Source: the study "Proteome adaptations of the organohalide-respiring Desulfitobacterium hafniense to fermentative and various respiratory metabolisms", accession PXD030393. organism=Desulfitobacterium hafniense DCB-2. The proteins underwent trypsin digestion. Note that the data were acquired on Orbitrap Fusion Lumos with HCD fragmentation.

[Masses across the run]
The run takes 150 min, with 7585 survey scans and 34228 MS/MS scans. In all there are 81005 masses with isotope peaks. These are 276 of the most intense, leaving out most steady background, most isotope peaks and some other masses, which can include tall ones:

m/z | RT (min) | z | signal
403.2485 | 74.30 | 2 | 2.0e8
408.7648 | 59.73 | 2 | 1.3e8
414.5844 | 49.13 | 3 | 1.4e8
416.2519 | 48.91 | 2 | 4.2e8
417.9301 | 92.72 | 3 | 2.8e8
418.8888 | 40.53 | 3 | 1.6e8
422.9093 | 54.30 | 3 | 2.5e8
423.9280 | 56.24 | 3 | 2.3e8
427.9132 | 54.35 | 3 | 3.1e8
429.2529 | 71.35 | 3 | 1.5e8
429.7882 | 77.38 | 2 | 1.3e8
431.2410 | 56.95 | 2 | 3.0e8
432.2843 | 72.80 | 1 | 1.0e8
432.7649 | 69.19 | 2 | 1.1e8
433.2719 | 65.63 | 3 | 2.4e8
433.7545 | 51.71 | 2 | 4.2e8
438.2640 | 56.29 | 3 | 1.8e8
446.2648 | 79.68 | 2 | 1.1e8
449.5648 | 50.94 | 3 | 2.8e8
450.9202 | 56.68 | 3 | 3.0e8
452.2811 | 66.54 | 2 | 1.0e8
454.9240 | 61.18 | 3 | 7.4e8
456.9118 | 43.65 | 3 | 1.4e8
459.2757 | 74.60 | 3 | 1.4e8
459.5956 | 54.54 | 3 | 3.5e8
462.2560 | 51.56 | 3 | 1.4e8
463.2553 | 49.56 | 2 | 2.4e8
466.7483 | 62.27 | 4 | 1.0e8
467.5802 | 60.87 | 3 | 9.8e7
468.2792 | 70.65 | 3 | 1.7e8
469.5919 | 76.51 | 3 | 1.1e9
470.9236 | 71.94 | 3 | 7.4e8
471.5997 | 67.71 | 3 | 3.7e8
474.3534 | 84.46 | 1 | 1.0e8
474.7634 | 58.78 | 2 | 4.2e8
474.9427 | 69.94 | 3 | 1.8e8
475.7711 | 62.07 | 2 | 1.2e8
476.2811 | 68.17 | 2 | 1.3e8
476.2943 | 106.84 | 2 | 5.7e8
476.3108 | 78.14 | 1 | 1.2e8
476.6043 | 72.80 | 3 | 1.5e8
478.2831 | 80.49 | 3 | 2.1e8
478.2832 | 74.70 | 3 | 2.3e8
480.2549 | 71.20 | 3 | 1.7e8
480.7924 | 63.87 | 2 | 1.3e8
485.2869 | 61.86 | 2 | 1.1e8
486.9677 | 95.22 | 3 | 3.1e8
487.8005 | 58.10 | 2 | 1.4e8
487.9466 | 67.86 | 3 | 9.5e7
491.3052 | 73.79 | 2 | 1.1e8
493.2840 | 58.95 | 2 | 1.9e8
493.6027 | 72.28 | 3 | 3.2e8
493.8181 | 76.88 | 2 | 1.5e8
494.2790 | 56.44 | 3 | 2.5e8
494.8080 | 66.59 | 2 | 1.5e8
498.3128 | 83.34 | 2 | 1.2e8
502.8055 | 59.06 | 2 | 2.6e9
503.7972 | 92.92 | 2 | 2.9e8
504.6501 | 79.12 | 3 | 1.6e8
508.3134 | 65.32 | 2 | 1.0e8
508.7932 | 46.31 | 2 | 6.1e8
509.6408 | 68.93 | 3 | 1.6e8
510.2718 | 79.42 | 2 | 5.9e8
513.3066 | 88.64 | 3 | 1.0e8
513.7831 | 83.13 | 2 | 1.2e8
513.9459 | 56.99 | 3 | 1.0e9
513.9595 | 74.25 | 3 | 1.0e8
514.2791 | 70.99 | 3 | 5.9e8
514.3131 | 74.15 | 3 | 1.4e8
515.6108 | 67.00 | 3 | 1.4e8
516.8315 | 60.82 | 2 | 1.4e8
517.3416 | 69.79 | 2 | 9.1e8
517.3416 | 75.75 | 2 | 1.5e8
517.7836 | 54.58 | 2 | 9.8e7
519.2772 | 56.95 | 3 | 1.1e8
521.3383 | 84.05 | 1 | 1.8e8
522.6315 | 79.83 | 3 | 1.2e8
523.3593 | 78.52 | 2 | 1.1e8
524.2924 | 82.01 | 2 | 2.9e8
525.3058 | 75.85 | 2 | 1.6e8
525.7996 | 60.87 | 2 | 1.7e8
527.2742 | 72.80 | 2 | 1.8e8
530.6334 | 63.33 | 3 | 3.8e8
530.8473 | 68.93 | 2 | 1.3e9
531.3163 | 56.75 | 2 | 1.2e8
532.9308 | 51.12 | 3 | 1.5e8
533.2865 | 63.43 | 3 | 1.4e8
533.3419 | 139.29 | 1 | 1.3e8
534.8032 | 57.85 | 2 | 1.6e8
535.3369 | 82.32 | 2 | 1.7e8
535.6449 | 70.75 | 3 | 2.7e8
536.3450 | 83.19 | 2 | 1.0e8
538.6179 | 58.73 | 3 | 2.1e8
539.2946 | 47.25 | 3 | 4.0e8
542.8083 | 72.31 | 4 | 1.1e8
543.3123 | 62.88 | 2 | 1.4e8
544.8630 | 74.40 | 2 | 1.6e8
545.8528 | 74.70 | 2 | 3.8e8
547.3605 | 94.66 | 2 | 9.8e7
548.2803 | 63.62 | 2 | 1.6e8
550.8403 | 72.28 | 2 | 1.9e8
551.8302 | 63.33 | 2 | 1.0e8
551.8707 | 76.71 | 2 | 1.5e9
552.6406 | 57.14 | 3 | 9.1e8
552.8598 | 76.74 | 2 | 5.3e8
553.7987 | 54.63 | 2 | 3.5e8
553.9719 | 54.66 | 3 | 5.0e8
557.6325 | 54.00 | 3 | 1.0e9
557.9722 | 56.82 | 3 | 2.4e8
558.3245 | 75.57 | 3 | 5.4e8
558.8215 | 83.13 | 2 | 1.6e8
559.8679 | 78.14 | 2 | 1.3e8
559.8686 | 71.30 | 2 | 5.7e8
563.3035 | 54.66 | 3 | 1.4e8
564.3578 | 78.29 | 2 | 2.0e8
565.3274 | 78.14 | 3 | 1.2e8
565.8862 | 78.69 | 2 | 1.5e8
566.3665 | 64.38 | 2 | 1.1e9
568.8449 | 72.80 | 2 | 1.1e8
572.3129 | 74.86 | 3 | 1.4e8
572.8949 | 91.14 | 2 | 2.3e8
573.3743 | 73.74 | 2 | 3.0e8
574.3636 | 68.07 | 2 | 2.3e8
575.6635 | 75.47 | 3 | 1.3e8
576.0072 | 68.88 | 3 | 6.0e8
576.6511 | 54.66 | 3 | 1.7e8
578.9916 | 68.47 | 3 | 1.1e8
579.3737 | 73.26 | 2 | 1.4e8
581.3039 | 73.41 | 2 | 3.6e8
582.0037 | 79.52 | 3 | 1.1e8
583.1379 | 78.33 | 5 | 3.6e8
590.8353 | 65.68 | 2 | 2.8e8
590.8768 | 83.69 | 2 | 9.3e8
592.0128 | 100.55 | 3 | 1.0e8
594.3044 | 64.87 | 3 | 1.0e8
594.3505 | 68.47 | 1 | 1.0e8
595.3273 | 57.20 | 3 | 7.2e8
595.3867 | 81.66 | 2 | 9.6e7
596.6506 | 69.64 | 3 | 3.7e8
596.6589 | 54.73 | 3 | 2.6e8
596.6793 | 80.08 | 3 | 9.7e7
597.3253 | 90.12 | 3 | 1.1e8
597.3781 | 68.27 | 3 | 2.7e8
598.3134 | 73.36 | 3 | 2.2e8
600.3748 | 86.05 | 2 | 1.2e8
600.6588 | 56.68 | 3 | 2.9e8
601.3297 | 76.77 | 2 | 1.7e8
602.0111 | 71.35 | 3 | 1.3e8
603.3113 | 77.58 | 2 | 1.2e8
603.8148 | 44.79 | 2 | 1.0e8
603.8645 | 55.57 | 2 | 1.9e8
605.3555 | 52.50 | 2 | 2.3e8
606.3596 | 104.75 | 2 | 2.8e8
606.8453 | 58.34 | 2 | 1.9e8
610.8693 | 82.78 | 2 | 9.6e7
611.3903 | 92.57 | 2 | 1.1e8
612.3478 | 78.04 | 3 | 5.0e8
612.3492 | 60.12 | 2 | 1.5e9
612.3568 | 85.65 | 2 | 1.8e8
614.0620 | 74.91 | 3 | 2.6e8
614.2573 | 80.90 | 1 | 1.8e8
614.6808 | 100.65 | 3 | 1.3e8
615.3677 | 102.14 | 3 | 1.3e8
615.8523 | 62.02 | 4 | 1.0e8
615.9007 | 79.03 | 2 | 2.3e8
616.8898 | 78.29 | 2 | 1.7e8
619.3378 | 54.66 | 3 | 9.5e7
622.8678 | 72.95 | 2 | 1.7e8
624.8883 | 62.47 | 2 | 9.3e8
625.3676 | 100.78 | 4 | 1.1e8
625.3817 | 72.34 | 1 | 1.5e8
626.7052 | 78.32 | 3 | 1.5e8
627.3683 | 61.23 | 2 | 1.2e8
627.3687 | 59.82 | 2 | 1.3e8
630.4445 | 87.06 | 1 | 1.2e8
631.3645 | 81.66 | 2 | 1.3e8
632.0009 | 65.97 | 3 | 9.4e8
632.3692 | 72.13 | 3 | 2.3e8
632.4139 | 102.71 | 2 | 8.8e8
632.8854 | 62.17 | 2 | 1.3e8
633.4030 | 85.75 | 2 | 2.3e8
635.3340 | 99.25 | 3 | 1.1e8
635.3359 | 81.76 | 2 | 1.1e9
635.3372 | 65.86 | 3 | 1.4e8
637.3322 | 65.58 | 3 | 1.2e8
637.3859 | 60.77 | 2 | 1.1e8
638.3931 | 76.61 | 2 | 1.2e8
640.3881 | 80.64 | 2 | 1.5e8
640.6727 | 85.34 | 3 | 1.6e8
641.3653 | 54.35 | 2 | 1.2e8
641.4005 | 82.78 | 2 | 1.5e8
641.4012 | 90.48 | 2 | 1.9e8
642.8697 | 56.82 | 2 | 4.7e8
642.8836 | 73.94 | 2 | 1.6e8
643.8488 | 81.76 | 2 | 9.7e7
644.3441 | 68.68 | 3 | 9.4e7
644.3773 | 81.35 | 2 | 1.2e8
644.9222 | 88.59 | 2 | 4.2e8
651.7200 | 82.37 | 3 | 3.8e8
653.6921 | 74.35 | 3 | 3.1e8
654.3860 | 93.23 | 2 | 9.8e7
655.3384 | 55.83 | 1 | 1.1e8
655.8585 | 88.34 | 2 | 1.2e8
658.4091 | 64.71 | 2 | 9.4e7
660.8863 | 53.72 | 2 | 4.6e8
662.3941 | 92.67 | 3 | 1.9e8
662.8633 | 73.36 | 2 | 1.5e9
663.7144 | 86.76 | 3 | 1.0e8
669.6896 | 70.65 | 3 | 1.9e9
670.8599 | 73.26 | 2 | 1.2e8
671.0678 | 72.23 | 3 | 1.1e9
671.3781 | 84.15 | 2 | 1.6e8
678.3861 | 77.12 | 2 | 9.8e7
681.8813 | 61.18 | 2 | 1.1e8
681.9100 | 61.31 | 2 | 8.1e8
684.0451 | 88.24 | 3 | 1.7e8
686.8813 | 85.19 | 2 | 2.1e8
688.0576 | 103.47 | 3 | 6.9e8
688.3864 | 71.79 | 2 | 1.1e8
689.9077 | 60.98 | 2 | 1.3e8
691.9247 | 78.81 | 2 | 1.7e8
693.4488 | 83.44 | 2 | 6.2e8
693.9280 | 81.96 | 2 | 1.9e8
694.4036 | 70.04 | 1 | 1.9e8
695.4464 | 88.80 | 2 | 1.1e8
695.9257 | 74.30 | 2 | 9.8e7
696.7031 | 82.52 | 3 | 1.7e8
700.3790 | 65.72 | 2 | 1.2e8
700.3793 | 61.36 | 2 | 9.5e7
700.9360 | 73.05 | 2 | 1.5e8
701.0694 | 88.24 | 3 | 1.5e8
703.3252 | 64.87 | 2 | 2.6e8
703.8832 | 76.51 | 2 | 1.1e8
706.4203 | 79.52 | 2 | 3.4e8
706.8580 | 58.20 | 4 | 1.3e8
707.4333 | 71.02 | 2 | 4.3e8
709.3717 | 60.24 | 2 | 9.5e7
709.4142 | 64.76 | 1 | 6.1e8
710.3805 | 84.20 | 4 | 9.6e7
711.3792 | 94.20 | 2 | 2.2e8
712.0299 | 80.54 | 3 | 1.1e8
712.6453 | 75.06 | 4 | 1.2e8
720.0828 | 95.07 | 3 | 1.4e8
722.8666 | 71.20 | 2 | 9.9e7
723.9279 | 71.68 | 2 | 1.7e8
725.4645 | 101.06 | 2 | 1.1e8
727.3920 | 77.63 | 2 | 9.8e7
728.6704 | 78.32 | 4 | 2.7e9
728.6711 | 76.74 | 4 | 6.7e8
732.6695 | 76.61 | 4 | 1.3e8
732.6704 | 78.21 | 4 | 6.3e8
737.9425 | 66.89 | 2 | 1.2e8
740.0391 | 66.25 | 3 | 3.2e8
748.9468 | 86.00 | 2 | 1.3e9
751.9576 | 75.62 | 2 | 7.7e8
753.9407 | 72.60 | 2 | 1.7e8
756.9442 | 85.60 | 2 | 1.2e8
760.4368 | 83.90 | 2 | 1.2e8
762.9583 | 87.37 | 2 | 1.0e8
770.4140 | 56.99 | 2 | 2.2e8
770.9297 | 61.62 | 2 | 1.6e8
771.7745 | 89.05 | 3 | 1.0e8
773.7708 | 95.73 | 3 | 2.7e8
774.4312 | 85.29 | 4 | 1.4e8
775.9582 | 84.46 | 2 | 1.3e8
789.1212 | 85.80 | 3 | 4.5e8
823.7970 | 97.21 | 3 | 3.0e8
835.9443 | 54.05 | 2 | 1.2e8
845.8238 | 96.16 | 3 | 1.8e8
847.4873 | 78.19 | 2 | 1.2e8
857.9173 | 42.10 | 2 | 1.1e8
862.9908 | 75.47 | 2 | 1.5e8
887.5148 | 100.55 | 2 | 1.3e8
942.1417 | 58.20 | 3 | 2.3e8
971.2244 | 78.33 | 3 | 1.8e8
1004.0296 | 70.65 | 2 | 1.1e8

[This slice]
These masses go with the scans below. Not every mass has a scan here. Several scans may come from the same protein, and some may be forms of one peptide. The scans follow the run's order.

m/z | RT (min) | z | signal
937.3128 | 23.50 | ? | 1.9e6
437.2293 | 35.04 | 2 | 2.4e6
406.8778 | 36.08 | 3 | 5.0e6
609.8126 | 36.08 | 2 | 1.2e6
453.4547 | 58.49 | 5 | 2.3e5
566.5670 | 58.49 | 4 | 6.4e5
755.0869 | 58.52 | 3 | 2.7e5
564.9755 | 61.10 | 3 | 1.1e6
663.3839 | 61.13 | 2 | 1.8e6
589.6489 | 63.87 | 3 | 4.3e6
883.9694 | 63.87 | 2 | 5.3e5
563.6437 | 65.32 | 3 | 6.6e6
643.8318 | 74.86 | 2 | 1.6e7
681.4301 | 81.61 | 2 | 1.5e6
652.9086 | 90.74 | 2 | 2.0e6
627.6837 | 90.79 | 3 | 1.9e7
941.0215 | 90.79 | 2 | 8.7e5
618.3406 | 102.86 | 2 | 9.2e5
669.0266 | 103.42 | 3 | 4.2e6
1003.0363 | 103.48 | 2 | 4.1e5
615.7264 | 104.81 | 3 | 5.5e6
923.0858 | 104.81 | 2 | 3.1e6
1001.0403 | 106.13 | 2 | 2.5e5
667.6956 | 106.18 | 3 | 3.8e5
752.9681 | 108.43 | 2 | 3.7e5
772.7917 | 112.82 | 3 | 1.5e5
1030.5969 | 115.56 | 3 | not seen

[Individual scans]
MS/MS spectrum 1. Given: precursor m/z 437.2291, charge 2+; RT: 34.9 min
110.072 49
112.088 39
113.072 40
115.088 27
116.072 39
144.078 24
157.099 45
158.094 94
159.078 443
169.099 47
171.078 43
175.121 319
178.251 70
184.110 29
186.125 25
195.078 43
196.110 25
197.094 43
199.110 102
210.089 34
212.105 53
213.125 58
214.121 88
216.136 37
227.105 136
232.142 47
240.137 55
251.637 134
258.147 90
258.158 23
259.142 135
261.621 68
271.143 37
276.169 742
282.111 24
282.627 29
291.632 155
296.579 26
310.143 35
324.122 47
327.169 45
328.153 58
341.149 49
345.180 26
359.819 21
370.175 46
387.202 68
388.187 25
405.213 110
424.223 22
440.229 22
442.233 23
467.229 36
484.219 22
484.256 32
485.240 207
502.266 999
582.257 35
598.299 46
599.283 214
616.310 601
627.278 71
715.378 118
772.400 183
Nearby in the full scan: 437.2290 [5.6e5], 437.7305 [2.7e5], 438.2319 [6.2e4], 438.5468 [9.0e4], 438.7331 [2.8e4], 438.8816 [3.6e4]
Marked peaks: 175.12 (y1), 276.17 (y2), 405.21 (y3), 502.27 (y4), 251.64 (y4²⁺), 616.31 (y5), 715.38 (y6), 772.40 (y7), 159.08 (b2), 258.15 (b3), 158.09 (y1-NH3), 258.16 (y2-H2O), 259.14 (y2-NH3), 387.20 (y3-H2O), 388.19 (y3-NH3), 484.26 (y4-H2O), 485.24 (y4-NH3), 598.30 (y5-H2O), 599.28 (y5-NH3), 240.14 (b3-H2O), 157.10 (internal GV), 184.11 (internal NP-CO), 186.13 (internal VN-CO), 199.11 (internal PE-CO), 212.11 (internal NP), 214.12 (internal VN), 227.11 (internal PE), 271.14 (internal GVN), 310.14 (internal PET-H2O), 328.15 (internal PET), 341.15 (internal NPE), 112.09 (imm(R-NH3))
Proposed peptides:
1) TGVNPETR - near certain, 99%
Source protein: Small ribosomal subunit protein uS13 (rpsM, B8G1Z1)

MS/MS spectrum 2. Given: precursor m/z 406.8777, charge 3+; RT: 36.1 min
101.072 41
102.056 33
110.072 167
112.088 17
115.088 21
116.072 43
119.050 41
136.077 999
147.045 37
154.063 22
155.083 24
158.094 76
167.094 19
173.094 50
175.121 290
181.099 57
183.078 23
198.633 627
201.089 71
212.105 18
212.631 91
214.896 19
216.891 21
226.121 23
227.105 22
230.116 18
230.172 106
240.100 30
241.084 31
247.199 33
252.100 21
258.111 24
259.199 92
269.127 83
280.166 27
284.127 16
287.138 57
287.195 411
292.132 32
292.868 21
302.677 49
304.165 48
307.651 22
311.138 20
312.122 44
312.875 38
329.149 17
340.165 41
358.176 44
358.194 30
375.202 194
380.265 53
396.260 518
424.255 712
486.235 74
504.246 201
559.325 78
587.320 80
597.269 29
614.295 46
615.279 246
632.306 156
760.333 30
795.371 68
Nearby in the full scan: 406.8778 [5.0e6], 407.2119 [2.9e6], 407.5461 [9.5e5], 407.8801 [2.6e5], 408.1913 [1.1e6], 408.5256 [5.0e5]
Marked peaks: 175.12 (y1), 304.17 (y2), 375.20 (y3), 504.25 (y4), 632.31 (y5), 795.37 (y6), 287.20 (b1), 424.26 (b2), 212.63 (b2²⁺), 587.32 (b3), 358.19 (b4²⁺), 158.09 (y1-NH3), 287.14 (y2-NH3), 358.18 (y3-NH3), 486.24 (y4-H2O), 614.30 (y5-H2O), 615.28 (y5-NH3), 307.65 (y5-H2O²⁺), 259.20 (a1), 396.26 (a2), 559.33 (a3), 173.09 (internal EA-CO), 183.08 (internal EA-H2O), 201.09 (internal EA), 230.12 (internal QE-CO), 240.10 (internal QE-H2O), 258.11 (internal QE), 292.13 (internal YQ), 311.14 (internal QEA-H2O), 329.15 (internal QEA), 101.07 (imm(Q)), 102.06 (imm(E)), 110.07 (imm(H)), 112.09 (imm(R-NH3)), 136.08 (imm(Y)), 230.17 (tag ion)
Proposed peptides:
1) (tmt)-GHYQEAER - near certain, 99%
Source protein: histidine kinase (Dhaf_1240, B8G182)

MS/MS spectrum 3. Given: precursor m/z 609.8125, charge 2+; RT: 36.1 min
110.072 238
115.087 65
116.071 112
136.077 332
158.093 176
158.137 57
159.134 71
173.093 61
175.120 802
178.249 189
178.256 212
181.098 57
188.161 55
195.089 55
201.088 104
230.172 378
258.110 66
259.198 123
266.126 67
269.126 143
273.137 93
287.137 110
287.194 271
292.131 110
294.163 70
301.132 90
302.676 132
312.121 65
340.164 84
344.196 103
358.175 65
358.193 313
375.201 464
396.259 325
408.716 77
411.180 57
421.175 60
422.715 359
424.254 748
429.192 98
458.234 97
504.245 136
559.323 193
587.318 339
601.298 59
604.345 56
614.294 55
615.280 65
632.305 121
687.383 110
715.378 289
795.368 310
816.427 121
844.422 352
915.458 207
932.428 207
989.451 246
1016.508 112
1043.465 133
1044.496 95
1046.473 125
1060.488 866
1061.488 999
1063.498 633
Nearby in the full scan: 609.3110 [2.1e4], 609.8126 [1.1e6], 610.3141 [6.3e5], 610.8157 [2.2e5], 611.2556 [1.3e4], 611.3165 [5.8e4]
The same neutral mass as scan 2, at another charge and at about the same time. Recurring here: that scan's b2, b3, b4²⁺, y1, y3, y4, y5 and y6.
Marked peaks: 175.12 (y1), 375.20 (y3), 504.25 (y4), 632.31 (y5), 795.37 (y6), 932.43 (y7), 287.19 (b1), 424.25 (b2), 587.32 (b3), 715.38 (b4), 358.19 (b4²⁺), 844.42 (b5), 422.72 (b5²⁺), 915.46 (b6), 458.23 (b6²⁺), 1044.50 (b7), 158.09 (y1-NH3), 287.14 (y2-NH3), 358.18 (y3-NH3), 614.29 (y5-H2O), 615.28 (y5-NH3), 259.20 (a1), 396.26 (a2), 559.32 (a3), 687.38 (a4), 816.43 (a5), 1016.51 (a7), 601.30 (parent-NH3²⁺), 173.09 (internal EA-CO), 201.09 (internal EA), 258.11 (internal QE), 273.14 (internal HY-CO), 292.13 (internal YQ), 301.13 (internal HY), 421.18 (internal YQE), 429.19 (internal HYQ), 110.07 (imm(H)), 136.08 (imm(Y)), 230.17 (tag ion)
Proposed peptides:
1) (tmt)-GHYQEAER - near certain, 99%
Source protein: histidine kinase (Dhaf_1240, B8G182)

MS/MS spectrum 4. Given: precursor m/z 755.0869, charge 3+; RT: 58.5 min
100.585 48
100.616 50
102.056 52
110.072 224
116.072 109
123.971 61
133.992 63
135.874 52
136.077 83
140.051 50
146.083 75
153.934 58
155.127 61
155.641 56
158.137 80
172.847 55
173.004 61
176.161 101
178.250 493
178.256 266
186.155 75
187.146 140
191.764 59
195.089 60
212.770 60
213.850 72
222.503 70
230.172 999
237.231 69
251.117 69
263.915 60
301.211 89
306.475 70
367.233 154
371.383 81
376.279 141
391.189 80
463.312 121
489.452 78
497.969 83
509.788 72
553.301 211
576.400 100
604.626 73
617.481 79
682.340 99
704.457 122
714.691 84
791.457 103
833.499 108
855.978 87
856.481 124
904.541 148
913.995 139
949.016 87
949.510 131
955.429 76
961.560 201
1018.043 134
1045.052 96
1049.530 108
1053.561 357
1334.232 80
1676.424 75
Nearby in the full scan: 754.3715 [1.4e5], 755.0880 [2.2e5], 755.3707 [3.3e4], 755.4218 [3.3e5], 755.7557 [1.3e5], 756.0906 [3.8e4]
Marked peaks: 376.28 (y1), 463.31 (y2), 576.40 (y3), 704.46 (y5), 833.50 (y6), 904.54 (y7), 961.56 (y8), 791.46 (y13²⁺), 855.98 (y14²⁺), 949.02 (y16²⁺), 367.23 (b1), 553.30 (b3), 682.34 (b4), 1049.53 (b7-NH3), 102.06 (imm(E)), 110.07 (imm(H)), 230.17 (tag ion), 856.48 (y14²⁺ isotope), 949.51 (y16²⁺ isotope)
Proposed peptides:
1) (tmt)-HADEVERVHGAEGALSK(tmt) - near certain, 99%
Source protein: D-lactate dehydrogenase (Cytochrome) (Dhaf_4382, B8FVI5)

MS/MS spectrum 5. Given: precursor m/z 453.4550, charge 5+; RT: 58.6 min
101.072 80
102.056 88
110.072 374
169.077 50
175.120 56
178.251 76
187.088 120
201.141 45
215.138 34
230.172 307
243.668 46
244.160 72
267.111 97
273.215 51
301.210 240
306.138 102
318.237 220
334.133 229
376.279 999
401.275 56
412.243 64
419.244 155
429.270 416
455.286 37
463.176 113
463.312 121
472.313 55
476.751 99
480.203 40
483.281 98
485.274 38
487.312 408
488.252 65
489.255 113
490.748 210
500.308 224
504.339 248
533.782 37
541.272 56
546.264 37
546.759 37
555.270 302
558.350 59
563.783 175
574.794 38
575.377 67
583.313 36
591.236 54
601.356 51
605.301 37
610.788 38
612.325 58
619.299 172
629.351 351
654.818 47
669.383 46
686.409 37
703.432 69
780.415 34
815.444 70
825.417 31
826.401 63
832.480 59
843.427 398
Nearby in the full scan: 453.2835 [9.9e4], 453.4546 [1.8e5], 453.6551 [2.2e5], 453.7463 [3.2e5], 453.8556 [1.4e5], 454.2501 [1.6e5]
Marked peaks: 376.28 (y1), 463.31 (y2), 533.78 (b7²⁺), 583.31 (b8²⁺), 574.79 (b8-NH3²⁺), 102.06 (imm(E)), 110.07 (imm(H)), 230.17 (tag ion)
Proposed peptides:
1) (tmt)-HADEVERVHGAEGALSK(tmt) - very likely, 90%
Source protein: D-lactate dehydrogenase (Cytochrome) (Dhaf_4382, B8FVI5)

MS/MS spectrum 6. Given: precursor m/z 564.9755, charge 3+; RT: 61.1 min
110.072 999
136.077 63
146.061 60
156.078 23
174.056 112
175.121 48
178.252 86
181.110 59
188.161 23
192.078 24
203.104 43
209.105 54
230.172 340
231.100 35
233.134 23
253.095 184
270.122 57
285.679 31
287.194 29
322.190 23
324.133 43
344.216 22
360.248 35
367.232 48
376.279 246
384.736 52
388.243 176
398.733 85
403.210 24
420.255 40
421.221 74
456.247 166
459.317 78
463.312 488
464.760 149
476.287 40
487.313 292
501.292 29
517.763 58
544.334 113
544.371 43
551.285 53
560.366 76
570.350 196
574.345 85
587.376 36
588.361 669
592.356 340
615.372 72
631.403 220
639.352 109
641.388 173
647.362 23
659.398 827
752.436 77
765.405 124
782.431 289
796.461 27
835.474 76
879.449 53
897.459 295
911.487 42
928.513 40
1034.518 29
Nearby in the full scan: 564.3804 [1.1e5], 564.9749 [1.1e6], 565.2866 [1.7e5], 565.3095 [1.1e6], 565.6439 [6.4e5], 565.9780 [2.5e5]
Marked peaks: 376.28 (y1), 463.31 (y2), 592.36 (y3), 782.43 (y4), 897.46 (y5), 1034.52 (y6), 517.76 (y6²⁺), 287.19 (b1), 388.24 (b2), 487.31 (b3), 588.36 (b4), 659.40 (b5), 796.46 (b6), 398.73 (b6²⁺), 911.49 (b7), 456.25 (b7²⁺), 551.29 (b8²⁺), 574.35 (y3-H2O), 765.41 (y4-NH3), 879.45 (y5-H2O), 570.35 (b4-H2O), 641.39 (b5-H2O), 360.25 (a2), 459.32 (a3), 560.37 (a4), 631.40 (a5), 181.11 (internal AH-CO), 209.11 (internal AH), 253.10 (internal HD), 324.13 (internal AHD), 110.07 (imm(H)), 230.17 (tag ion)
Proposed peptides:
1) (tmt)-GTVTAHDW(kyn)ESK(tmt) - very likely, 90%
Source protein: DUF917 domain-containing protein (Dhaf_2201, B8FSM4)

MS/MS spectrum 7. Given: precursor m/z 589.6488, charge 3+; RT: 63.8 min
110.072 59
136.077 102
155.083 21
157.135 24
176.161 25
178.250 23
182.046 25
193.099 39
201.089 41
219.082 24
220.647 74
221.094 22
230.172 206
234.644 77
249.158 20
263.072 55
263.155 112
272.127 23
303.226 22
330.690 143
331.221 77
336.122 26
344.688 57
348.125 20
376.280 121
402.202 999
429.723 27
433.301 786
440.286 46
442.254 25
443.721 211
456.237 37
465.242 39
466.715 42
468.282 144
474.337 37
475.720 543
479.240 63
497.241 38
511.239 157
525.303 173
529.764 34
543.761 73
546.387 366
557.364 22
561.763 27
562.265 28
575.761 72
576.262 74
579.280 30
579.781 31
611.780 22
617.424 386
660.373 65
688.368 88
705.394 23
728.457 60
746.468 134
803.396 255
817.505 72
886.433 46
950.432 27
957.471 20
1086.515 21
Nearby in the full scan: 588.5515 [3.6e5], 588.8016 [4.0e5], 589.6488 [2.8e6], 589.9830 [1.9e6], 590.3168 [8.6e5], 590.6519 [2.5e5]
Marked peaks: 376.28 (y1), 433.30 (y2), 546.39 (y3), 617.42 (y4), 746.47 (y5), 817.51 (y6), 331.22 (b1), 468.28 (b2), 234.64 (b2²⁺), 525.30 (b3), 263.16 (b3²⁺), 688.37 (b4), 344.69 (b4²⁺), 803.40 (b5), 402.20 (b5²⁺), 950.43 (b6), 475.72 (b6²⁺), 511.24 (b7²⁺), 575.76 (b8²⁺), 728.46 (y5-H2O), 886.43 (b6-CH4SO), 466.72 (b6-H2O²⁺), 957.47 (b7-CH4SO), 1086.52 (b8-CH4SO), 303.23 (a1), 440.29 (a2), 660.37 (a4), 193.10 (internal GY-CO), 201.09 (internal AE), 219.08 (internal M(ox)A), 221.09 (internal GY), 263.07 (internal DM(ox)), 272.13 (internal AEA), 336.12 (internal GYD), 348.13 (internal M(ox)AE), 110.07 (imm(H)), 136.08 (imm(Y)), 230.17 (tag ion), 576.26 (b8²⁺ isotope)
Proposed peptides:
1) (tmt)-THGYDM(ox)AEALGK(tmt) - near certain, 99%
Source protein: DUF917 domain-containing protein (Dhaf_2201, B8FSM4)

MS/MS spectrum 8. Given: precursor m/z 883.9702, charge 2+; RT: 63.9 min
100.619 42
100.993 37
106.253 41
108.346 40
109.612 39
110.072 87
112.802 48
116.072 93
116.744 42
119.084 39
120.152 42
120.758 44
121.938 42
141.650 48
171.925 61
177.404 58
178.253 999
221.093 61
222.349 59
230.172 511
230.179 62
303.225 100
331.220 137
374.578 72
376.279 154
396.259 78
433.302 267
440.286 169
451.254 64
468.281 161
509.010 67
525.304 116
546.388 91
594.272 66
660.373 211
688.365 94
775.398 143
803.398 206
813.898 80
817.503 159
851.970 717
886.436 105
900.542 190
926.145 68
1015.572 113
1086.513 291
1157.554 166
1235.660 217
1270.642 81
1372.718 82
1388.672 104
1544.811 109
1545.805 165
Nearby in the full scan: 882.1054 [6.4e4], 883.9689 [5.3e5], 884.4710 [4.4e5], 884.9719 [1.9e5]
The same neutral mass as scan 7, at another charge and at about the same time. The peaks in common include that scan's b2, b3, b4, b5, y1, y2, y3 and y6.
Marked peaks: 376.28 (y1), 433.30 (y2), 546.39 (y3), 817.50 (y6), 331.22 (b1), 468.28 (b2), 525.30 (b3), 688.37 (b4), 803.40 (b5), 900.54 (y7-CH4SO), 1015.57 (y8-CH4SO), 1235.66 (y10-CH4SO), 1372.72 (y11-CH4SO), 886.44 (b6-CH4SO), 1086.51 (b8-CH4SO), 1157.55 (b9-CH4SO), 1270.64 (b10-CH4SO), 303.23 (a1), 440.29 (a2), 660.37 (a4), 775.40 (a5), 851.97 (parent-CH4SO²⁺), 110.07 (imm(H)), 230.17 (tag ion)
Proposed peptides:
1) (tmt)-THGYDM(ox)AEALGK(tmt) - near certain, 99%
Source protein: DUF917 domain-containing protein (Dhaf_2201, B8FSM4)

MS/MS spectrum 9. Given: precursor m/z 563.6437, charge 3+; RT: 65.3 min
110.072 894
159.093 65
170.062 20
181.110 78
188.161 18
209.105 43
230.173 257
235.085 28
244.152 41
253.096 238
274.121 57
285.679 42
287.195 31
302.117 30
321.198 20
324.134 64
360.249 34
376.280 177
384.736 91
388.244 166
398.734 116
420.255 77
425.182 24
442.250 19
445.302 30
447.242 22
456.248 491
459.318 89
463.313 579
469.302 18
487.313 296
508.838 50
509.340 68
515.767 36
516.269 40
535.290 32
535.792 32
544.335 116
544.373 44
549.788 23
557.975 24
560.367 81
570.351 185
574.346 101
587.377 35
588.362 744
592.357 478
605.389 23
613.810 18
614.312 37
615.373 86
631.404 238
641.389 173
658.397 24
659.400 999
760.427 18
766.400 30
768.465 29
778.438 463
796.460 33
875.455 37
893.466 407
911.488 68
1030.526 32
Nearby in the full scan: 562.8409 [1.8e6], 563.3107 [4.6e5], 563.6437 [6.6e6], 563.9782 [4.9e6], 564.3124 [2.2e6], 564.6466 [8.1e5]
Relative to scan 6, this peptide measures about 4.00 Da lighter. Shared peaks include scan 6's b5, b6, b6²⁺, b7, b7²⁺, y1, y2 and y3. Moved by the same mass, divided by the ion's charge: scan 6's y4 to 778.44, y5 to 893.47, y6 to 1030.53, y6²⁺ to 515.77.
Marked peaks: 376.28 (y1), 463.31 (y2), 592.36 (y3), 778.44 (y4), 893.47 (y5), 1030.53 (y6), 515.77 (y6²⁺), 287.20 (b1), 388.24 (b2), 487.31 (b3), 588.36 (b4), 659.40 (b5), 796.46 (b6), 398.73 (b6²⁺), 911.49 (b7), 456.25 (b7²⁺), 613.81 (b9²⁺), 445.30 (y2-H2O), 574.35 (y3-H2O), 760.43 (y4-H2O), 875.46 (y5-H2O), 469.30 (b3-H2O), 570.35 (b4-H2O), 641.39 (b5-H2O), 447.24 (b7-H2O²⁺), 360.25 (a2), 459.32 (a3), 560.37 (a4), 631.40 (a5), 768.47 (a6), 181.11 (internal AH-CO), 209.11 (internal AH), 253.10 (internal HD), 274.12 (internal DW-CO), 302.12 (internal DW), 324.13 (internal AHD), 425.18 (internal TAHD), 110.07 (imm(H)), 159.09 (imm(W)), 230.17 (tag ion), 516.27 (y6²⁺ isotope)
Proposed peptides:
1) (tmt)-GTVTAHDWESK(tmt) - near certain, 99%
Source protein: DUF917 domain-containing protein (Dhaf_2201, B8FSM4)

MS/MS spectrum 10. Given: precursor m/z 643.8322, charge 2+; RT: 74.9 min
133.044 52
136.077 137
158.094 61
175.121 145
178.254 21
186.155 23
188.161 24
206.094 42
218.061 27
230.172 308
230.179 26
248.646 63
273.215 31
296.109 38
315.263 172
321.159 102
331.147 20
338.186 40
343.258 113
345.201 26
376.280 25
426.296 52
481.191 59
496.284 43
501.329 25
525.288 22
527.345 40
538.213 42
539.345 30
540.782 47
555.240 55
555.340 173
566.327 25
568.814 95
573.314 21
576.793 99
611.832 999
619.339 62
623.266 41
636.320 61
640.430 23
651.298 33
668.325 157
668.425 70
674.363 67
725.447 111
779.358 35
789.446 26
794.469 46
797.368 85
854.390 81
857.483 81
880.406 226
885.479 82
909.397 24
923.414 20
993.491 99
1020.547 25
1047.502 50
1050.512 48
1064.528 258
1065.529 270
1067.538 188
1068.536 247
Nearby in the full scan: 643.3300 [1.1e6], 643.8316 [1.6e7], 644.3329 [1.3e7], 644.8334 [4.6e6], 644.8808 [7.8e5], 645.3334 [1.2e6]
Marked peaks: 175.12 (y1), 338.19 (y2), 555.24 (y4), 668.33 (y5), 797.37 (y6), 343.26 (b1), 619.34 (b3), 789.45 (b5), 158.09 (y1-NH3), 321.16 (y2-NH3), 481.19 (y3-NH3), 538.21 (y4-NH3), 651.30 (y5-NH3), 779.36 (y6-H2O), 880.41 (y7-CH4SO), 426.30 (b2-CH4SO), 555.34 (b3-CH4SO), 668.43 (b4-CH4SO), 725.45 (b5-CH4SO), 885.48 (b6-CH4SO), 315.26 (a1), 611.83 (parent-CH4SO²⁺), 331.15 (internal IGC(cam)), 133.04 (imm(C(cam))), 136.08 (imm(Y)), 230.17 (tag ion)
Proposed peptides:
1) (tmt)-LM(ox)EIGC(cam)YR - near certain, 99%
Source protein: Small ribosomal subunit protein uS13 (rpsM, B8G1Z1)

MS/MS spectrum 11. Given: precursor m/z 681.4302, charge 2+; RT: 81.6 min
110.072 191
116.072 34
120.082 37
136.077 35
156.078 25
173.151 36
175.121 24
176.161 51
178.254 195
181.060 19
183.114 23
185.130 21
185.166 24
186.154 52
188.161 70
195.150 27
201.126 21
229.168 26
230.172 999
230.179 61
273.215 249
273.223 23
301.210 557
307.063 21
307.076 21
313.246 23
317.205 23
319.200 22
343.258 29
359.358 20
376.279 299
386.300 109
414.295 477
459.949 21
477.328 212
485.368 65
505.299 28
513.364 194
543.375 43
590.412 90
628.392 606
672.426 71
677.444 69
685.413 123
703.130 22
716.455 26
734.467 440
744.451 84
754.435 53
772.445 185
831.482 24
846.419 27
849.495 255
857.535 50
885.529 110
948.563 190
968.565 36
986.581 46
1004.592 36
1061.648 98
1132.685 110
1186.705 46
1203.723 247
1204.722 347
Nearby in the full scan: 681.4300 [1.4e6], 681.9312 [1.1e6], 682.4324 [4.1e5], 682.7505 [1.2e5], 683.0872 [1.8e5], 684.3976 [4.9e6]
Marked peaks: 376.28 (y1), 477.33 (y2), 590.41 (y3), 677.44 (y4), 734.47 (y5), 849.50 (y6), 948.56 (y7), 1061.65 (y8), 301.21 (b1), 414.30 (b2), 513.36 (b3), 628.39 (b4), 685.41 (b5), 772.45 (b6), 885.53 (b7), 986.58 (b8), 716.46 (y5-H2O), 831.48 (y6-H2O), 754.44 (b6-H2O), 968.57 (b8-H2O), 273.22 (a1), 386.30 (a2), 485.37 (a3), 744.45 (a6), 857.54 (a7), 672.43 (parent-H2O²⁺), 183.11 (internal SL-H2O), 201.13 (internal SL), 230.17 (tag ion)
Proposed peptides:
1) (tmt)-ALVDGSLTK(tmt) - near certain, 99%
Source protein: DUF917 domain-containing protein (Dhaf_2201, B8FSM4)

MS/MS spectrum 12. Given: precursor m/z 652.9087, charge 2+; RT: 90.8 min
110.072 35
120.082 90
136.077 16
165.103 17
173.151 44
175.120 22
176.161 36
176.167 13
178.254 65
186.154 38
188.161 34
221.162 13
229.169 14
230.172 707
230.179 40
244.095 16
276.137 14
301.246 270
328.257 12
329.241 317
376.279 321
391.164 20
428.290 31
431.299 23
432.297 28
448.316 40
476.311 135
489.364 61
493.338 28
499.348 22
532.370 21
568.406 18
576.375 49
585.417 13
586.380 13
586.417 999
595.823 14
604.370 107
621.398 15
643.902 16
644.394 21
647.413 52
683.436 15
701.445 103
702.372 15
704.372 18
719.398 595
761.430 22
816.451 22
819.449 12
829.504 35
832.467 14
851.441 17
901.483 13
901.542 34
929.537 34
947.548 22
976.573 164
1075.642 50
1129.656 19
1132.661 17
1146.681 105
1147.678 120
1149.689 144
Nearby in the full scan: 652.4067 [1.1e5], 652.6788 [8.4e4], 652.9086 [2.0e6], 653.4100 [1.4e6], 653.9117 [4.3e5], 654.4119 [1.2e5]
Marked peaks: 376.28 (y1), 489.36 (y2), 586.42 (y3), 701.45 (y4), 829.50 (y5), 976.57 (y6), 329.24 (b1), 476.31 (b2), 604.37 (b3), 719.40 (b4), 816.45 (b5), 929.54 (b6), 568.41 (y3-H2O), 683.44 (y4-H2O), 702.37 (b4-NH3), 301.25 (a1), 448.32 (a2), 576.38 (a3), 901.54 (a6), 643.90 (parent-H2O²⁺), 644.39 (parent-NH3²⁺), 244.10 (internal QD), 276.14 (internal FQ), 391.16 (internal FQD), 120.08 (imm(F)), 230.17 (tag ion)
Proposed peptides:
1) (tmt)-VFQDPLK(tmt) - near certain, 99%
Source protein: ABC transporter related (Dhaf_4551, B8FWQ4)

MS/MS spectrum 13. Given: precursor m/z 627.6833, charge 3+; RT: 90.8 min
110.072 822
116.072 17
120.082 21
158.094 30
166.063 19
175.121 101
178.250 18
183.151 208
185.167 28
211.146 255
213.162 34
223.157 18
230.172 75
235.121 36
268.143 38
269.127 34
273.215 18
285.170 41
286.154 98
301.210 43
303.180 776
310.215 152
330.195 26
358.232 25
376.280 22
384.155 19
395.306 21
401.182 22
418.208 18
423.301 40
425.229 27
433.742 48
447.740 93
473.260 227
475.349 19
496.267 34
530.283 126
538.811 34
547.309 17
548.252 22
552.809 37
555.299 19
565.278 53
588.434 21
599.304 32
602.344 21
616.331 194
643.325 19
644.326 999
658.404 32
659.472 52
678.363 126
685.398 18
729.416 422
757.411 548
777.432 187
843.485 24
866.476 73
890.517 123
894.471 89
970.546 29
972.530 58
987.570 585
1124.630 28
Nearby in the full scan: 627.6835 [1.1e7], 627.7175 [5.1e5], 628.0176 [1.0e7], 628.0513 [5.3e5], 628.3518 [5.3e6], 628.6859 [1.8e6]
Marked peaks: 175.12 (y1), 303.18 (y2), 418.21 (y3), 565.28 (y4), 678.36 (y5), 777.43 (y6), 890.52 (y7), 987.57 (y8), 1124.63 (y9), 301.21 (b1), 358.23 (b2), 473.26 (b3), 530.28 (b4), 644.33 (b5), 757.41 (b6), 894.47 (b7), 447.74 (b7²⁺), 496.27 (b8²⁺), 552.81 (b9²⁺), 602.34 (b10²⁺), 158.09 (y1-NH3), 285.17 (y2-H2O), 286.15 (y2-NH3), 401.18 (y3-NH3), 548.25 (y4-NH3), 970.55 (y8-NH3), 273.22 (a1), 616.33 (a5), 729.42 (a6), 866.48 (a7), 183.15 (internal PL-CO), 185.17 (internal LV-CO), 211.15 (internal PL), 213.16 (internal LV), 235.12 (internal HP), 310.22 (internal PLV), 423.30 (internal PLVL), 685.40 (internal PLVLFD), 110.07 (imm(H)), 120.08 (imm(F)), 230.17 (tag ion)
Proposed peptides:
1) (tmt)-AGDGNLHPLVLFDQR - near certain, 99%
Source protein: D-lactate dehydrogenase (Cytochrome) (Dhaf_4382, B8FVI5)

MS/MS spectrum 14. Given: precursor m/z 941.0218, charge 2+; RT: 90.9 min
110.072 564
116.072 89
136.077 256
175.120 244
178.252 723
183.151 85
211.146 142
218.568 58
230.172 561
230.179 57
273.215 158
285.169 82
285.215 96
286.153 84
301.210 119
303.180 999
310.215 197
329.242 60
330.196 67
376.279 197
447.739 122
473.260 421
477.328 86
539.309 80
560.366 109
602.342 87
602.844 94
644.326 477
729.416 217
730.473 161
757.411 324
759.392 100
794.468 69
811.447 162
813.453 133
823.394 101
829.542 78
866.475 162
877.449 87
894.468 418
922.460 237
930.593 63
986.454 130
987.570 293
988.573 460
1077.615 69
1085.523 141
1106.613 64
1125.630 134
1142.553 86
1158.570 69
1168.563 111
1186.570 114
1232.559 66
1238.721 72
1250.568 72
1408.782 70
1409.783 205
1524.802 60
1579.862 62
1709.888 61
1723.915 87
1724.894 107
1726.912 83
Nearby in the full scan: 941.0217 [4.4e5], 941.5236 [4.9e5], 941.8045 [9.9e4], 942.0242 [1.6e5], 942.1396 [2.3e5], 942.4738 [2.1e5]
The same neutral mass as scan 13, at another charge and at about the same time. The peaks in common include that scan's b5, b6, b7, b7²⁺, b10²⁺, y1, y2 and y8.
Marked peaks: 175.12 (y1), 303.18 (y2), 987.57 (y8), 1408.78 (y12), 301.21 (b1), 473.26 (b3), 644.33 (b5), 757.41 (b6), 894.47 (b7), 447.74 (b7²⁺), 602.34 (b10²⁺), 285.17 (y2-H2O), 286.15 (y2-NH3), 1106.61 (y9-H2O), 877.45 (b7-NH3), 273.22 (a1), 729.42 (a6), 866.48 (a7), 183.15 (internal PL-CO), 211.15 (internal PL), 310.22 (internal PLV), 110.07 (imm(H)), 230.17 (tag ion), 602.84 (b10²⁺ isotope)
Proposed peptides:
1) (tmt)-AGDGNLHPLVLFDQR - near certain, 99%
Source protein: D-lactate dehydrogenase (Cytochrome) (Dhaf_4382, B8FVI5)

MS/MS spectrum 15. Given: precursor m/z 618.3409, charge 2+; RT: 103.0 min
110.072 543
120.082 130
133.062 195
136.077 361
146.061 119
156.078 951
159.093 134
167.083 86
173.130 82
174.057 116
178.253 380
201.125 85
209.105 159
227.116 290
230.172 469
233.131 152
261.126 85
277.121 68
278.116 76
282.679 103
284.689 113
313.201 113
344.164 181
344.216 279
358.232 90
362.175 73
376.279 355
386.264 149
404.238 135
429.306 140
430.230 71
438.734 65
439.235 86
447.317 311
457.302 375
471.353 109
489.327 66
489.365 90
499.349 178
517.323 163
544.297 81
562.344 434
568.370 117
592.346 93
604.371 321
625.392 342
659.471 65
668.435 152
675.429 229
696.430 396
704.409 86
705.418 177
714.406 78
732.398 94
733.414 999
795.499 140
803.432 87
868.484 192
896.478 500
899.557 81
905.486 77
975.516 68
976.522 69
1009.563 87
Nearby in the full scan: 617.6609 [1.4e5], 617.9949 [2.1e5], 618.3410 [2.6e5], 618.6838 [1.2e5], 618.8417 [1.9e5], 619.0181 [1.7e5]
Marked peaks: 156.08 (y1), 227.12 (y2), 344.22 (b1), 457.30 (b2), 604.37 (b3), 733.41 (b4), 896.48 (b5), 1009.56 (b6), 209.11 (y2-H2O), 429.31 (a2), 705.42 (a4), 868.48 (a5), 110.07 (imm(H)), 120.08 (imm(F)), 136.08 (imm(Y)), 230.17 (tag ion)
Proposed peptides:
1) (tmt)-NIFEYIAH - near certain, 99%
Source protein: Plasmid stabilization system (Dhaf_3446, B8FPN2)

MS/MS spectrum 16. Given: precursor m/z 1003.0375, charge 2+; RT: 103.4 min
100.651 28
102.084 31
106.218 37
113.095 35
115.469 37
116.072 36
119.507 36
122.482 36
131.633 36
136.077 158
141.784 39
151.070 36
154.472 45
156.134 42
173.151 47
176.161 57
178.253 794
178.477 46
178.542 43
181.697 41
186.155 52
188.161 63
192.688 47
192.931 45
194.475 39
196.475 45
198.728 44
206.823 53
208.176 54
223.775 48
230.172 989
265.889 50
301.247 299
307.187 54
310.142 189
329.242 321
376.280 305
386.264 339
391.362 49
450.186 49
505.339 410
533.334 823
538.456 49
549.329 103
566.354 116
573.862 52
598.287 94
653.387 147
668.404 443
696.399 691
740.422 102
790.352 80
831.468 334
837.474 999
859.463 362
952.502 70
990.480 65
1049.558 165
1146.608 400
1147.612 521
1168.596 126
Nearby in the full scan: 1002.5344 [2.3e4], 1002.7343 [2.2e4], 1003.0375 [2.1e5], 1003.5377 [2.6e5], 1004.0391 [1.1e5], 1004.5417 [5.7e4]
Marked peaks: 376.28 (y1), 566.35 (y2), 653.39 (y3), 740.42 (y4), 837.47 (y5), 952.50 (y6), 1049.56 (y7), 1146.61 (y8), 329.24 (b1), 386.26 (b2), 533.33 (b3), 696.40 (b4), 859.46 (b5), 1168.60 (b8), 549.33 (y2-NH3), 301.25 (a1), 505.34 (a3), 668.40 (a4), 831.47 (a5), 310.14 (internal PPD), 136.08 (imm(Y)), 230.17 (tag ion), 1147.61 (y8 isotope)
Proposed peptides:
1) (tmt)-VGFYYPPDPSSW(kyn)K(tmt) - very likely, 90%
Source protein: D-lactate dehydrogenase (Cytochrome) (Dhaf_4382, B8FVI5)

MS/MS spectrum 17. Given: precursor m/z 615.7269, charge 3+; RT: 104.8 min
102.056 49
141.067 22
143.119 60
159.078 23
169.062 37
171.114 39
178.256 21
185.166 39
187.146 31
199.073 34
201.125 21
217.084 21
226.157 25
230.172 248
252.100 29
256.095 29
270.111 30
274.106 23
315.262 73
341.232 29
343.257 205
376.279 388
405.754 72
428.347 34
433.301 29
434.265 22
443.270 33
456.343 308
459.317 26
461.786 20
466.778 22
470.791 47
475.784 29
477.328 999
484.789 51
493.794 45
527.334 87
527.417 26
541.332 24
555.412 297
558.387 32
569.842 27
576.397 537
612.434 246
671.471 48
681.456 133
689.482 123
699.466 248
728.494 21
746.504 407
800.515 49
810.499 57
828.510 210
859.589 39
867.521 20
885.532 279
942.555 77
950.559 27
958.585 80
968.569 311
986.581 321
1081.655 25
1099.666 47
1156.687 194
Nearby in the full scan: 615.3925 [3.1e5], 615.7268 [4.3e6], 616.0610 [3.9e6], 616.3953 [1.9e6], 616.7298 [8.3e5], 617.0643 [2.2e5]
Marked peaks: 376.28 (y1), 477.33 (y2), 576.40 (y3), 689.48 (y4), 746.50 (y5), 859.59 (y6), 343.26 (b1), 456.34 (b2), 555.41 (b3), 612.43 (b4), 699.47 (b5), 828.51 (b6), 885.53 (b7), 986.58 (b8), 1099.67 (b9), 1156.69 (b10), 459.32 (y2-H2O), 558.39 (y3-H2O), 671.47 (y4-H2O), 728.49 (y5-H2O), 681.46 (b5-H2O), 810.50 (b6-H2O), 867.52 (b7-H2O), 968.57 (b8-H2O), 1081.66 (b9-H2O), 315.26 (a1), 428.35 (a2), 527.42 (a3), 800.52 (a6), 958.59 (a8), 141.07 (internal GT-H2O), 143.12 (internal LG-CO), 159.08 (internal GT), 171.11 (internal LG), 199.07 (internal SE-H2O), 201.13 (internal VT), 217.08 (internal SE), 256.10 (internal GSE-H2O), 274.11 (internal GSE), 102.06 (imm(E)), 230.17 (tag ion)
Proposed peptides:
1) (tmt)-IIVGSEGTLGLVTK(tmt) - near certain, 99%
Source protein: D-lactate dehydrogenase (Cytochrome) (Dhaf_4382, B8FVI5)

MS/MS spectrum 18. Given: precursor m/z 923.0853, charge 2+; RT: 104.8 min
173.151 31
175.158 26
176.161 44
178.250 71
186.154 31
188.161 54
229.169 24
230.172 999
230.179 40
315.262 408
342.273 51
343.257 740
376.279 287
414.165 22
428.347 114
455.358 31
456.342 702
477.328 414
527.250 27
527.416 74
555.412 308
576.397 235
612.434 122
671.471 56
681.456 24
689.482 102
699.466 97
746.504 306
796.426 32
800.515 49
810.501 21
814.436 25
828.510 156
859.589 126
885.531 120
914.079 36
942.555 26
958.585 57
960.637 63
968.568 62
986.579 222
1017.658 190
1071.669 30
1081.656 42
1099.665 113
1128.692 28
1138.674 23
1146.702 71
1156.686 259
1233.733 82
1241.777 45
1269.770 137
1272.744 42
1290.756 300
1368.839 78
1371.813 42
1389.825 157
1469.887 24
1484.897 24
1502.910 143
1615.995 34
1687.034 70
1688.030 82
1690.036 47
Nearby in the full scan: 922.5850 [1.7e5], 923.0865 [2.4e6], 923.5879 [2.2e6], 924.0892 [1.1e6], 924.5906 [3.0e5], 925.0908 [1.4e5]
The same neutral mass as scan 17, in a different charge state and at about the same time. Recurring here: that scan's b9, b10, y1, y2, y3, y4, y5 and y6.
Marked peaks: 376.28 (y1), 477.33 (y2), 576.40 (y3), 689.48 (y4), 746.50 (y5), 859.59 (y6), 960.64 (y7), 1017.66 (y8), 1146.70 (y9), 1233.73 (y10), 1290.76 (y11), 1389.83 (y12), 1502.91 (y13), 343.26 (b1), 456.34 (b2), 555.41 (b3), 612.43 (b4), 699.47 (b5), 828.51 (b6), 885.53 (b7), 986.58 (b8), 1099.67 (b9), 1156.69 (b10), 1269.77 (b11), 1368.84 (b12), 1469.89 (b13), 671.47 (y4-H2O), 1128.69 (y9-H2O), 1272.74 (y11-H2O), 1371.81 (y12-H2O), 1484.90 (y13-H2O), 681.46 (b5-H2O), 810.50 (b6-H2O), 968.57 (b8-H2O), 1081.66 (b9-H2O), 1138.67 (b10-H2O), 315.26 (a1), 428.35 (a2), 527.42 (a3), 800.52 (a6), 958.59 (a8), 1071.67 (a9), 1241.78 (a11), 914.08 (parent-H2O²⁺), 230.17 (tag ion)
Proposed peptides:
1) (tmt)-IIVGSEGTLGLVTK(tmt) - near certain, 99%
Source protein: D-lactate dehydrogenase (Cytochrome) (Dhaf_4382, B8FVI5)

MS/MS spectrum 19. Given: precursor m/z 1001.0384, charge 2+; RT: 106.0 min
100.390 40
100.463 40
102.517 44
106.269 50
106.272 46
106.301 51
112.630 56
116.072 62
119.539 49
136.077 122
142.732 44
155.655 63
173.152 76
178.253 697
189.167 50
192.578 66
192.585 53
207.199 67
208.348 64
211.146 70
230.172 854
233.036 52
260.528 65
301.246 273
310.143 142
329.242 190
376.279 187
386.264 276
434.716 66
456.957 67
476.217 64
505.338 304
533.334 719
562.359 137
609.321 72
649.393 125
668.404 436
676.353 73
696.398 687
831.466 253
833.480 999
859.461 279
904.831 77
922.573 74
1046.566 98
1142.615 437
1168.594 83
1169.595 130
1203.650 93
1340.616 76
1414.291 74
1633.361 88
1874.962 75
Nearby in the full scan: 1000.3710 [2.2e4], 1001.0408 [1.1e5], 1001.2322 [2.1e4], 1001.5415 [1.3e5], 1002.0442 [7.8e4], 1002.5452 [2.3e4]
Relative to scan 16, the neutral mass is about 4.00 Da lighter. Shared peaks include scan 16's b1, b2, b3, b4, b5, b8 and y1. Shifted by that mass: scan 16's y2 to 562.36, y3 to 649.39, y5 to 833.48, y8 to 1142.62.
Marked peaks: 376.28 (y1), 562.36 (y2), 649.39 (y3), 833.48 (y5), 1142.62 (y8), 329.24 (b1), 386.26 (b2), 533.33 (b3), 696.40 (b4), 859.46 (b5), 1168.59 (b8), 301.25 (a1), 505.34 (a3), 668.40 (a4), 831.47 (a5), 310.14 (internal PPD), 136.08 (imm(Y)), 230.17 (tag ion)
Proposed peptides:
1) (tmt)-VGFYYPPDPSSWK(tmt) - near certain, 99%
Source protein: D-lactate dehydrogenase (Cytochrome) (Dhaf_4382, B8FVI5)

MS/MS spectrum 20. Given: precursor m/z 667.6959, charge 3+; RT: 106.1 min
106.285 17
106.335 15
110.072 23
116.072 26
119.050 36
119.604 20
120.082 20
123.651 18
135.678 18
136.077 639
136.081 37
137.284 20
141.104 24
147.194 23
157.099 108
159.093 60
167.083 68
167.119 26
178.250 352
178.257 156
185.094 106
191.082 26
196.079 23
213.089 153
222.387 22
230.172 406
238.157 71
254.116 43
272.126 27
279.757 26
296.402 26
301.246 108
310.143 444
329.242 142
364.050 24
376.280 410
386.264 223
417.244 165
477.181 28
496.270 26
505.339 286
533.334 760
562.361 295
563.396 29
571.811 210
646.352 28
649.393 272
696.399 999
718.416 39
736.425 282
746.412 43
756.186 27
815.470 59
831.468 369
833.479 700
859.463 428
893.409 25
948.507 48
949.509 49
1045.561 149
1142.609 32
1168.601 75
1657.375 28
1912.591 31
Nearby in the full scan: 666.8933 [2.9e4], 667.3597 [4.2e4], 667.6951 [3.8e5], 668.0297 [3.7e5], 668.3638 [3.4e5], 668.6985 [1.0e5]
Same neutral mass as scan 19, at another charge and at about the same time. The peaks in common include that scan's b4, b5, b8, y1, y2, y3, y5 and y8.
Marked peaks: 376.28 (y1), 562.36 (y2), 649.39 (y3), 736.43 (y4), 833.48 (y5), 417.24 (y5²⁺), 948.51 (y6), 1045.56 (y7), 1142.61 (y8), 571.81 (y8²⁺), 329.24 (b1), 386.26 (b2), 533.33 (b3), 696.40 (b4), 859.46 (b5), 1168.60 (b8), 718.42 (y4-H2O), 815.47 (y5-H2O), 301.25 (a1), 505.34 (a3), 831.47 (a5), 157.10 (internal PS-CO), 167.08 (internal PS-H2O), 185.09 (internal PS), 213.09 (internal PD), 254.12 (internal PSS-H2O), 272.13 (internal PSS), 310.14 (internal PPD), 120.08 (imm(F)), 136.08 (imm(Y)), 159.09 (imm(W)), 230.17 (tag ion), 949.51 (y6 isotope)
Proposed peptides:
1) (tmt)-VGFYYPPDPSSWK(tmt) - near certain, 99%
Source protein: D-lactate dehydrogenase (Cytochrome) (Dhaf_4382, B8FVI5)

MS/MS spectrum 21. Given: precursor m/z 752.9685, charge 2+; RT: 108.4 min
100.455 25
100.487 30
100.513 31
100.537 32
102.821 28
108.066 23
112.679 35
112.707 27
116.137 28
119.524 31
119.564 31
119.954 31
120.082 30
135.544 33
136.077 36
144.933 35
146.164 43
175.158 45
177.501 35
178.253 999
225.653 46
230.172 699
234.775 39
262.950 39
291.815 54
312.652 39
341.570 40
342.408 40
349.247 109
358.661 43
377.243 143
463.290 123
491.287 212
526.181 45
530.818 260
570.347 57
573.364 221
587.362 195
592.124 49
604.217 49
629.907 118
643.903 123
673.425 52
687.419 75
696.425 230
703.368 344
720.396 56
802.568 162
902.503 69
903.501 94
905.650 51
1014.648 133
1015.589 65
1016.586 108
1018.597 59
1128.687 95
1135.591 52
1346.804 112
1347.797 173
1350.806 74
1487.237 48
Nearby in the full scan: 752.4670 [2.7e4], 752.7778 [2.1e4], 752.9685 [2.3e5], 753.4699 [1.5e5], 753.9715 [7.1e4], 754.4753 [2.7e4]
Marked peaks: 802.57 (y5), 1014.65 (y7), 1128.69 (y8), 377.24 (b1), 491.29 (b2), 703.37 (b4), 530.82 (b5²⁺), 587.36 (b6²⁺), 643.90 (b7²⁺), 687.42 (b8²⁺), 349.25 (a1), 463.29 (a2), 570.35 (internal PDK(tmt)), 120.08 (imm(F)), 230.17 (tag ion)
Proposed peptides:
1) (tmt)-FNPDK(tmt)IISI - very likely, 95%
Source protein: D-lactate dehydrogenase (Cytochrome) (Dhaf_4382, B8FVI5)

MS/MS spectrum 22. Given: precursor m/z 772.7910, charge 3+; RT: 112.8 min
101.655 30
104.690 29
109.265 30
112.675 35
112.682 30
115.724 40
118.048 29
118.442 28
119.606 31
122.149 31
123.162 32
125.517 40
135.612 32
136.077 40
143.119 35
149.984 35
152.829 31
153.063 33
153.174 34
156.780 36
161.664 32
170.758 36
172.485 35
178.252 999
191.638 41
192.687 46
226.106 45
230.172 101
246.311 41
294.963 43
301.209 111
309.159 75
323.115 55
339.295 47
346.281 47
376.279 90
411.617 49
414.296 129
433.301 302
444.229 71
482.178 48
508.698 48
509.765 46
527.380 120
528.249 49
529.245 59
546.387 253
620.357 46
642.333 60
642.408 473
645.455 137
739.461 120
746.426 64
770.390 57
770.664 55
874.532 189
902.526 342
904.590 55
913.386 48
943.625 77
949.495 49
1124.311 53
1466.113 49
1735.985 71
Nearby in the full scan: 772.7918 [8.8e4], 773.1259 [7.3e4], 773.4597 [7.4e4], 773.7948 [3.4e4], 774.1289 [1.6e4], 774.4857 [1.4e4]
Marked peaks: 376.28 (y1), 433.30 (y2), 546.39 (y3), 645.46 (y4), 943.63 (y7), 301.21 (b1), 414.30 (b2), 527.38 (b3), 642.41 (b4), 739.46 (b5), 902.53 (b6), 874.53 (a6), 309.16 (internal PPN), 529.25 (internal PPNYG), 642.33 (internal PPNYGL), 136.08 (imm(Y)), 230.17 (tag ion)
Proposed peptides:
1) (tmt)-ALIDPYPPNYGLQVIGK(tmt) - near certain, 99%
Source protein: histidine kinase (Dhaf_1240, B8G182)

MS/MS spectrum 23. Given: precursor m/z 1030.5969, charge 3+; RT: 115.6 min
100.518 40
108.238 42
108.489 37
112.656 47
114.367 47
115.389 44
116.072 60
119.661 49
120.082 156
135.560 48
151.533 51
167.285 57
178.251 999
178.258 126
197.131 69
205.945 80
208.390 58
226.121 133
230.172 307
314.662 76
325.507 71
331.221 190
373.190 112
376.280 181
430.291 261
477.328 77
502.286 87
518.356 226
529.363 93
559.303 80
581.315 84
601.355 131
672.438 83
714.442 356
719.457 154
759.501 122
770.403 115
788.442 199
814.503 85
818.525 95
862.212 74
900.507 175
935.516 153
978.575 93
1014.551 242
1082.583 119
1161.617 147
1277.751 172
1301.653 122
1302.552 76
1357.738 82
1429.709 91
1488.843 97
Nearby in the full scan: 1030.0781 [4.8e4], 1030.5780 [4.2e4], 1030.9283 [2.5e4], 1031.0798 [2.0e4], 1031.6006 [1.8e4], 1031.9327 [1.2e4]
Marked peaks: 376.28 (y1), 477.33 (y2), 719.46 (y4), 818.53 (y5), 1277.75 (y10), 502.29 (b3), 601.36 (b4), 714.44 (b5), 900.51 (b7), 1014.55 (b8), 1161.62 (b9), 1488.84 (b12), 226.12 (internal GPA), 559.30 (internal PGPAHV), 120.08 (imm(F)), 230.17 (tag ion)
Proposed peptides:
1) (tmt)-GSQVIGENFLTLIPNPGPAHVIETK(tmt) - near certain, 99%
Source protein: histidine kinase (Dhaf_1240, B8G182)

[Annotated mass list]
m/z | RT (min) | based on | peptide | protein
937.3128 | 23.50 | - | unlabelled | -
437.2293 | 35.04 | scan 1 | TGVNPETR | rpsM
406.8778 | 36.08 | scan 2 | (tmt)-GHYQEAER | histidine kinase (B8G182)
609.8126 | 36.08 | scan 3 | (tmt)-GHYQEAER | histidine kinase (B8G182)
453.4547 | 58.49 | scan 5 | (tmt)-HADEVERVHGAEGALSK(tmt) | D-lactate dehydrogenase (Cytochrome) (B8FVI5)
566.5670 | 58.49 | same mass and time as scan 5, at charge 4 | (tmt)-HADEVERVHGAEGALSK(tmt) | D-lactate dehydrogenase (Cytochrome) (B8FVI5)
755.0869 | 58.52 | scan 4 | (tmt)-HADEVERVHGAEGALSK(tmt) | D-lactate dehydrogenase (Cytochrome) (B8FVI5)
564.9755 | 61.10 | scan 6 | (tmt)-GTVTAHDW(kyn)ESK(tmt) | DUF917 domain-containing protein (B8FSM4)
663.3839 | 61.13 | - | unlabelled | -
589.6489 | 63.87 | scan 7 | (tmt)-THGYDM(ox)AEALGK(tmt) | DUF917 domain-containing protein (B8FSM4)
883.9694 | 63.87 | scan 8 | (tmt)-THGYDM(ox)AEALGK(tmt) | DUF917 domain-containing protein (B8FSM4)
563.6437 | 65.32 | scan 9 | (tmt)-GTVTAHDWESK(tmt) | DUF917 domain-containing protein (B8FSM4)
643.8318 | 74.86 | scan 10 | (tmt)-LM(ox)EIGC(cam)YR | rpsM
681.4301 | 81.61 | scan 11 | (tmt)-ALVDGSLTK(tmt) | DUF917 domain-containing protein (B8FSM4)
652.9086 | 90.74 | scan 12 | (tmt)-VFQDPLK(tmt) | ABC transporter related (B8FWQ4)
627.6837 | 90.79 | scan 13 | (tmt)-AGDGNLHPLVLFDQR | D-lactate dehydrogenase (Cytochrome) (B8FVI5)
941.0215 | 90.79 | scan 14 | (tmt)-AGDGNLHPLVLFDQR | D-lactate dehydrogenase (Cytochrome) (B8FVI5)
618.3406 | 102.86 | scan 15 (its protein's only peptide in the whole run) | (tmt)-NIFEYIAH | Plasmid stabilization system (B8FPN2) (rests on one peptide)
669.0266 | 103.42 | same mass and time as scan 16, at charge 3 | (tmt)-VGFYYPPDPSSW(kyn)K(tmt) | D-lactate dehydrogenase (Cytochrome) (B8FVI5)
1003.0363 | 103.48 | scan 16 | (tmt)-VGFYYPPDPSSW(kyn)K(tmt) | D-lactate dehydrogenase (Cytochrome) (B8FVI5)
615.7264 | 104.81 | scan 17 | (tmt)-IIVGSEGTLGLVTK(tmt) | D-lactate dehydrogenase (Cytochrome) (B8FVI5)
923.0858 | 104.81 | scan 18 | (tmt)-IIVGSEGTLGLVTK(tmt) | D-lactate dehydrogenase (Cytochrome) (B8FVI5)
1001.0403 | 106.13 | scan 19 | (tmt)-VGFYYPPDPSSWK(tmt) | D-lactate dehydrogenase (Cytochrome) (B8FVI5)
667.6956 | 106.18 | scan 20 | (tmt)-VGFYYPPDPSSWK(tmt) | D-lactate dehydrogenase (Cytochrome) (B8FVI5)
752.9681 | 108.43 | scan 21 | (tmt)-FNPDK(tmt)IISI | D-lactate dehydrogenase (Cytochrome) (B8FVI5)
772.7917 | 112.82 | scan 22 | (tmt)-ALIDPYPPNYGLQVIGK(tmt) | histidine kinase (B8G182)
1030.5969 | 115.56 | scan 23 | (tmt)-GSQVIGENFLTLIPNPGPAHVIETK(tmt) | histidine kinase (B8G182)

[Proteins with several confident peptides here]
- Scans 1 and 10: 2 peptides of Small ribosomal subunit protein uS13 (rpsM, B8G1Z1). These scans cover residues 37-44 and 81-88 of its 123 residues.
- Scans 2, 3, 22 and 23: 3 peptides of histidine kinase (Dhaf_1240, B8G182). These scans cover residues 97-113, 248-272 and 351-358 of its 541 residues.
- Scans 4, 5, 13, 14, 16, 17, 18, 19, 20 and 21: 5 peptides of D-lactate dehydrogenase (Cytochrome) (Dhaf_4382, B8FVI5). These scans cover residues 124-136, 194-207, 372-403 and 451-459 of its 459 residues.
- Scans 6, 7, 8, 9 and 11: 3 peptides of DUF917 domain-containing protein (Dhaf_2201, B8FSM4). These scans cover residues 178-189, 214-222 and 256-266 of its 372 residues.